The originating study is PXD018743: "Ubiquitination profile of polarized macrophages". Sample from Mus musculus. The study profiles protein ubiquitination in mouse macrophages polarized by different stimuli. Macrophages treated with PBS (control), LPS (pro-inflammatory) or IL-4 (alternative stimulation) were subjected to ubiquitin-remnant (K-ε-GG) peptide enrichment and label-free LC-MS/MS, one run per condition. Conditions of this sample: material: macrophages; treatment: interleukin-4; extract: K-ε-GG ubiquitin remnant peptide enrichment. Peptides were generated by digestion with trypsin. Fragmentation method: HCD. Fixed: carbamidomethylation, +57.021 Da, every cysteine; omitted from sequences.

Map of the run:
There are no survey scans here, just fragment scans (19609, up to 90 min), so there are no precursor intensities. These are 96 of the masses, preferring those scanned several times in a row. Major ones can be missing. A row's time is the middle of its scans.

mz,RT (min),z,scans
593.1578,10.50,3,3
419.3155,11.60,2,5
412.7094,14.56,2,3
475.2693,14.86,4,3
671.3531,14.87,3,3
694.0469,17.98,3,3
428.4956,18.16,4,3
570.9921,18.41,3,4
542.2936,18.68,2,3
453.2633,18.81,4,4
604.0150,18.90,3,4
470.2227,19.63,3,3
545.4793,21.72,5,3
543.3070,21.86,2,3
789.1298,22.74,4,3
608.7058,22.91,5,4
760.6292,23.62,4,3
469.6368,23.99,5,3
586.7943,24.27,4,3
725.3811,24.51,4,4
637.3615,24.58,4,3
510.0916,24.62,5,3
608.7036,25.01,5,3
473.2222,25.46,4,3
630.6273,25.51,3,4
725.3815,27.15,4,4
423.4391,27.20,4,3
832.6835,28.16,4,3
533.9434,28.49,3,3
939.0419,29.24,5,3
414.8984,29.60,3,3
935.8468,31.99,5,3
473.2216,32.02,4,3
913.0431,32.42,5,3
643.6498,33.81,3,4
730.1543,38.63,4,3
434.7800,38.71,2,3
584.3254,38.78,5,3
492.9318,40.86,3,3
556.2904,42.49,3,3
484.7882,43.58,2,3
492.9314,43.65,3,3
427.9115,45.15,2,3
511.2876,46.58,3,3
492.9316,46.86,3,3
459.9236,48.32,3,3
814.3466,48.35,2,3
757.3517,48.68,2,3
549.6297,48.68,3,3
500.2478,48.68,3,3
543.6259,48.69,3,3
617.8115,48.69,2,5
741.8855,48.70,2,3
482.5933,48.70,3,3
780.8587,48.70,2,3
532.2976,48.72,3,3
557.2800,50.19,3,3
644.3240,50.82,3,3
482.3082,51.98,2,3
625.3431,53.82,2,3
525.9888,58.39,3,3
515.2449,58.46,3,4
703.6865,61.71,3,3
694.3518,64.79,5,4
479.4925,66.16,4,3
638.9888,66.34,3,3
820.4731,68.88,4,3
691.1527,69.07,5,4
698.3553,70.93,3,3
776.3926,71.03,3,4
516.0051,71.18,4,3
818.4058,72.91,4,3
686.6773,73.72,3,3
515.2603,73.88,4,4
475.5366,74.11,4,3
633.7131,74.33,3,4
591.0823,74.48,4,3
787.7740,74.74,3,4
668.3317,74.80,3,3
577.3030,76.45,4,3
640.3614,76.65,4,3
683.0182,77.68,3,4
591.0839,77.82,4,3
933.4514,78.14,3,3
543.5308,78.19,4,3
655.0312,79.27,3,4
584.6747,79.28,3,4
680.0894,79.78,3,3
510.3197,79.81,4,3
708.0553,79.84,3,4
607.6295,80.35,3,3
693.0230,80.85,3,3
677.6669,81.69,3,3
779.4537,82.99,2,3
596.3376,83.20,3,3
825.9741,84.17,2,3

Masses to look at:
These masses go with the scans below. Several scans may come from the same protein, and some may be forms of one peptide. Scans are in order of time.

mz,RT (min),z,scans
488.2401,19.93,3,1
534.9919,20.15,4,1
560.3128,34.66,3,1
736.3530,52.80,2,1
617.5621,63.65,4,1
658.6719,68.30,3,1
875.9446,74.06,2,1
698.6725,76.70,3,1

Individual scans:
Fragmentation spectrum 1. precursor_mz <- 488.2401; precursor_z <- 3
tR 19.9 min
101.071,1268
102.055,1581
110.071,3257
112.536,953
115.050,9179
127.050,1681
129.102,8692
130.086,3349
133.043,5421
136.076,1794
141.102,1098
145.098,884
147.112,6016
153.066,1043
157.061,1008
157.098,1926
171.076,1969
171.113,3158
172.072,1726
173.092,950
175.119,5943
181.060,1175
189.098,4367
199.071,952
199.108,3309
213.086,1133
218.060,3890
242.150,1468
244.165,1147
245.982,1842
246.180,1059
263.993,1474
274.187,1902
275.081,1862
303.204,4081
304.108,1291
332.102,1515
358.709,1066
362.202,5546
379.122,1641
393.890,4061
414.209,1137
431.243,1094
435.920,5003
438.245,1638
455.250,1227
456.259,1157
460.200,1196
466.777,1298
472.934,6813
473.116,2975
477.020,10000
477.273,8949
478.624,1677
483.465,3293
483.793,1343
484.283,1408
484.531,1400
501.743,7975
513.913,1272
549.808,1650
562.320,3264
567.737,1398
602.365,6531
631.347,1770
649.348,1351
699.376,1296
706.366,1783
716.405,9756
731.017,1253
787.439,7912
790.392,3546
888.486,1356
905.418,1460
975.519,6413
Potential peptides:
* GGGCGVSTANGK(gg)GVK - very high
Peak annotations:
mz,ion
115.05,b2
129.10,y1-H2O
130.09,y1-NH3
133.04,imm(C(cam))
147.11,y1
172.07,b3
246.18,y2
275.08,int(GGC)
303.20,y3
304.11,a4
332.10,b4
358.71,y6++
414.21,int(NGK(gg))
456.26,int(GK(gg)GV)
602.37,y5
699.38,y6-NH3
716.41,y6
787.44,y7
888.49,y8
975.52,y9

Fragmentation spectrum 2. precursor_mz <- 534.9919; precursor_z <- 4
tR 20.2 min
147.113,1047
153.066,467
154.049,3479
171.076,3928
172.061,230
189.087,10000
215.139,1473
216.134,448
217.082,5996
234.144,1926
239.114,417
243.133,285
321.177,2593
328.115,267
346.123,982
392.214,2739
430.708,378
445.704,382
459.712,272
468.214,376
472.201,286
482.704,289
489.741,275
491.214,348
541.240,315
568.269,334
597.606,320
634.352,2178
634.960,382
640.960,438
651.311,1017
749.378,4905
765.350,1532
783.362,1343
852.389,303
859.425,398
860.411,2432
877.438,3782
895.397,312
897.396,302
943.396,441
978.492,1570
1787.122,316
Potential peptides: none found

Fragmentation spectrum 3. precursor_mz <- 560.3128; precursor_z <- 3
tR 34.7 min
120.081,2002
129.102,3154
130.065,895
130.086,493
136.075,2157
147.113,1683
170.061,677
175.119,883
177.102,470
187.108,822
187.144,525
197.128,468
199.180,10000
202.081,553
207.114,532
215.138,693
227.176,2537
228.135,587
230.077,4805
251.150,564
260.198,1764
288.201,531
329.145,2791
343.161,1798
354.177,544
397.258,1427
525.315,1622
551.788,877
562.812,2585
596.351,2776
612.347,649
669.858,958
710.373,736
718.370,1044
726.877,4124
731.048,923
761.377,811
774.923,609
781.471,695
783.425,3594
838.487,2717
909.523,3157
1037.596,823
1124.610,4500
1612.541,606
Potential peptides:
* ILNDVSQAK(gg)AQHLK - very high
Peak annotations:
mz,ion
129.10,y1-H2O
130.09,y1-NH3
147.11,y1
187.11,int(VS)
199.18,a2
202.08,int(ND-CO)
227.18,b2
228.14,int(LN)
230.08,int(ND)
251.15,int(HL)
260.20,y2
329.15,int(NDV)
343.16,int(LND)
397.26,y3
525.32,y4
562.81,y9++
596.35,y5
612.35,y10++
669.86,y11++
710.37,b12++
718.37,y12-NH3++
726.88,y12++
774.92,y13-NH3++
783.43,y13++
838.49,y6
909.52,y7
1037.60,y8
1124.61,y9

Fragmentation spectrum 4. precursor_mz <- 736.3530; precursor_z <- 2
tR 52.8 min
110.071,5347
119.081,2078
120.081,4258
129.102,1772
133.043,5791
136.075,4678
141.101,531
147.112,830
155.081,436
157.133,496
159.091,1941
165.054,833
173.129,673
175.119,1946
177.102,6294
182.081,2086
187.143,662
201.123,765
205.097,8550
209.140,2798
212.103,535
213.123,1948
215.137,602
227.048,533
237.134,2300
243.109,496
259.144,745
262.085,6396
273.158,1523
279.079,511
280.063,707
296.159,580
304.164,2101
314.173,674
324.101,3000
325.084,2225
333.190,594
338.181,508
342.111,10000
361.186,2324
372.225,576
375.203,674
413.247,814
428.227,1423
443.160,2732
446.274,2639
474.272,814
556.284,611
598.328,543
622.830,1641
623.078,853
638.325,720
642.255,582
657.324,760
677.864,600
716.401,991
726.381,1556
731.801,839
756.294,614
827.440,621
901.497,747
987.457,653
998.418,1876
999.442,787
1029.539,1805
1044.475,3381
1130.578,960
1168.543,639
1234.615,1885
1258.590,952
Potential peptides:
* GFVGLK(gg)NAGATCY - very high
Peak annotations:
mz,ion
120.08,imm(F)
133.04,imm(C(cam))
136.08,imm(Y)
177.10,a2
182.08,y1
205.10,b2
243.11,int(NAG)
262.09,int(TC)
304.16,b3
324.10,y2-H2O
333.19,a4
342.11,y2
361.19,b4
413.25,int(GLK(gg))
428.23,int(K(gg)NA)
443.16,y3
446.27,a5
474.27,b5
642.26,y6
716.40,b6
756.29,y7
901.50,b8
998.42,y8
1029.54,b10
1130.58,b11
1168.54,y10

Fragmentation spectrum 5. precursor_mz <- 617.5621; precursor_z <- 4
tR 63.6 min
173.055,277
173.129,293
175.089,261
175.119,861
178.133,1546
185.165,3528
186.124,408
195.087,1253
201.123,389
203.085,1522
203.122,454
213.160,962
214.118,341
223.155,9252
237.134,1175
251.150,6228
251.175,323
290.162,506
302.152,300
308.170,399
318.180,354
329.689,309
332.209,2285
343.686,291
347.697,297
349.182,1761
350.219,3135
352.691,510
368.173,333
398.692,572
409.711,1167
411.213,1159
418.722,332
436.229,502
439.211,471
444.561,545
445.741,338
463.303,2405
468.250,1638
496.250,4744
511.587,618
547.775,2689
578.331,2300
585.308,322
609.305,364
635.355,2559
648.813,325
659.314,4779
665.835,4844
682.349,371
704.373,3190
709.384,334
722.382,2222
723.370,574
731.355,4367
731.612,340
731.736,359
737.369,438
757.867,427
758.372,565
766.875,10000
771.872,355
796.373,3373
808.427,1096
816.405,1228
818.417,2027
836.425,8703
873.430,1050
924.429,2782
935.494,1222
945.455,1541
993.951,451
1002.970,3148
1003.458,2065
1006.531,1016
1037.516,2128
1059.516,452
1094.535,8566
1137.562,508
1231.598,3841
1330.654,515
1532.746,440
Potential peptides:
* HIVIDGSNVAMVHGLQHYFSSR - very high
Peak annotations:
mz,ion
173.06,int(DG)
175.09,int(AM-CO)
175.12,y1
185.17,int(IV-CO)
186.12,int(NV-CO)
195.09,int(HG)
203.09,int(AM)
213.16,int(IV)
214.12,int(NV)
223.16,a2
237.13,int(VH)
251.15,b2
302.15,int(VAM)
308.17,int(HGL)
318.18,b6++
332.21,b3-H2O
349.18,y3
350.22,b3
352.69,b7-H2O++
368.17,int(MVH)
398.69,y6++
409.71,b8-H2O++
418.72,b8++
436.23,int(HGLQ)
439.21,int(AMVH)
463.30,b4
468.25,b9++
496.25,y4
511.59,y13+++
547.78,y9++
578.33,b5
635.36,b6
659.31,y5
665.84,y11++
704.37,b7-H2O
722.38,b7
731.36,y12++
757.87,y13-H2O++
758.37,y13-H2O++ M+1
766.88,y13++
796.37,y6
808.43,a8
816.41,y14++
818.42,b8-H2O
836.43,b8
873.43,y15++
924.43,y7
935.49,b9
945.46,y17++
1002.97,y18++
1006.53,b10
1037.52,y8
1059.52,y19++
1094.54,y9
1137.56,b11
1231.60,y10
1330.65,y11
1532.75,y13

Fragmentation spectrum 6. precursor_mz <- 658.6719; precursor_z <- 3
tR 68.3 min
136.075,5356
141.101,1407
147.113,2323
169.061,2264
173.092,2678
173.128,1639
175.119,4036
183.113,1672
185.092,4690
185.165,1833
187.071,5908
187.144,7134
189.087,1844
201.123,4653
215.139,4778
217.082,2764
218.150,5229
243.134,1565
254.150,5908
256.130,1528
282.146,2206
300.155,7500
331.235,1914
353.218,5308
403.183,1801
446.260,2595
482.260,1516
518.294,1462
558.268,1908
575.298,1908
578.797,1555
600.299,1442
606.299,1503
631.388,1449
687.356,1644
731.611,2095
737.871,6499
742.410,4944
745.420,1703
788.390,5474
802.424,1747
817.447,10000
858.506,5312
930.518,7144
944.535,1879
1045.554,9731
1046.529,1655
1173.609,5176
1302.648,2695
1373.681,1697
Potential peptides:
* EGIVTTAEQDIK(gg)EDIAK - very high
Peak annotations:
mz,ion
147.11,y1
169.06,b2-H2O
173.09,int(TA)
187.07,b2
201.12,y2-NH3
218.15,y2
282.15,b3-H2O
300.16,b3
331.24,y3
403.18,int(TTAE)
446.26,y4
482.26,b5-H2O
558.27,y5-NH3
575.30,y5
578.80,y9-NH3++
600.30,int(DIK(gg)E)
687.36,y11++
737.87,y12++
788.39,y13++
817.45,y6
930.52,y7
1045.55,y8
1173.61,y9
1302.65,y10
1373.68,y11

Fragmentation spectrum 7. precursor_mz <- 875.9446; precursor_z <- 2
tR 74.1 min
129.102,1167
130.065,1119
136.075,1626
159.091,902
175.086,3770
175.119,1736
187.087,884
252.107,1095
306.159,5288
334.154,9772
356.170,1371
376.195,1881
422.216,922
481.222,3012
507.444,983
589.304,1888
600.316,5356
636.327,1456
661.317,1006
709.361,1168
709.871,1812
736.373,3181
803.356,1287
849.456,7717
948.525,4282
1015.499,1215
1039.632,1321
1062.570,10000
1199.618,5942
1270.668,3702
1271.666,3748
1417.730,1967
Potential peptides:
* FWFAHNVLFNVSNR - very high
Peak annotations:
mz,ion
159.09,imm(W)
175.12,y1
252.11,int(HN)
306.16,a2
334.15,b2
356.17,int(FAH)
376.20,y3
422.22,int(AHNV)
481.22,b3
589.30,y5
600.32,y10++
709.36,y12++
736.37,y6
803.36,b6
849.46,y7
948.53,y8
1062.57,y9
1199.62,y10
1270.67,y11
1271.67,y11 M+1
1417.73,y12

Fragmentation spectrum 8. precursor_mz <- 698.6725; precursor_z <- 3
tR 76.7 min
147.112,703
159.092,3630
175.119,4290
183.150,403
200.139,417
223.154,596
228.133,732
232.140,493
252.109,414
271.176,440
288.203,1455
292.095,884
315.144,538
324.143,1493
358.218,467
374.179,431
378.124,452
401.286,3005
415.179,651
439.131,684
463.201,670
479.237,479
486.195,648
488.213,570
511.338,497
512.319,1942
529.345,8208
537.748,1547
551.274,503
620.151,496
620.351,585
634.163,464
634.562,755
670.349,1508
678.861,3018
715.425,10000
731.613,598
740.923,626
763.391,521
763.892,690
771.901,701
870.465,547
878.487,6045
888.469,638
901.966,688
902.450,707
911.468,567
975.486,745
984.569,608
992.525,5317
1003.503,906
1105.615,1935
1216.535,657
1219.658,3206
Potential peptides:
* GSM(ox)M(ox)LWHNLNYWQLLR - very high
Peak annotations:
mz,ion
159.09,imm(W)
175.12,y1
200.14,int(NL-CO)
228.13,int(NL)
252.11,int(HN)
271.18,y2-NH3
288.20,y2
292.10,b3
315.14,int(WQ)
324.14,int(WH)
358.22,y5++
401.29,y3
439.13,b4
479.24,int(HNLN)
486.20,b8-H2O++
488.21,b5-CH4SO
511.34,y4-H2O
512.32,y4-NH3
529.35,y4
551.27,int(LWHN)
670.35,y10-NH3++
678.86,y10++
715.43,y5
763.39,y11-NH3++
763.89,y11-NH3++ M+1
771.90,y11++
878.49,y6
901.97,y13++
975.49,y14++
992.53,y7
1105.62,y8
1219.66,y9

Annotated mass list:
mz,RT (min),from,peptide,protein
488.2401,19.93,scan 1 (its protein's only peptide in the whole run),GGGCGVSTANGK(gg)GVK,Rnf19b (rests on one peptide)
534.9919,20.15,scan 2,unknown,-
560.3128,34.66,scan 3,ILNDVSQAK(gg)AQHLK,Crot
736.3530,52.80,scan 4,GFVGLK(gg)NAGATCY,Usp9x (or a close relative)
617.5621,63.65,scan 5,HIVIDGSNVAMVHGLQHYFSSR,Khnyn
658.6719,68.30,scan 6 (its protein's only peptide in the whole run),EGIVTTAEQDIK(gg)EDIAK,Trap1 (rests on one peptide)
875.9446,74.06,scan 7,FWFAHNVLFNVSNR,Usp9x
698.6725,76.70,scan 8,GSM(ox)M(ox)LWHNLNYWQLLR,Crot

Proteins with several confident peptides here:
- Scans 3 and 8: 2 peptides of Peroxisomal carnitine O-octanoyltransferase (Crot, Q9DC50). These scans cover residues 125-140 and 376-389 of its 612 residues.
- Scans 4 and 7: 2 peptides of Ubiquitin carboxyl-terminal hydrolase 9X (Usp9x, P70398). These scans cover residues 1555-1567 and 2086-2099 of its 2559 residues. 1 of the peptides could also come from a close relative.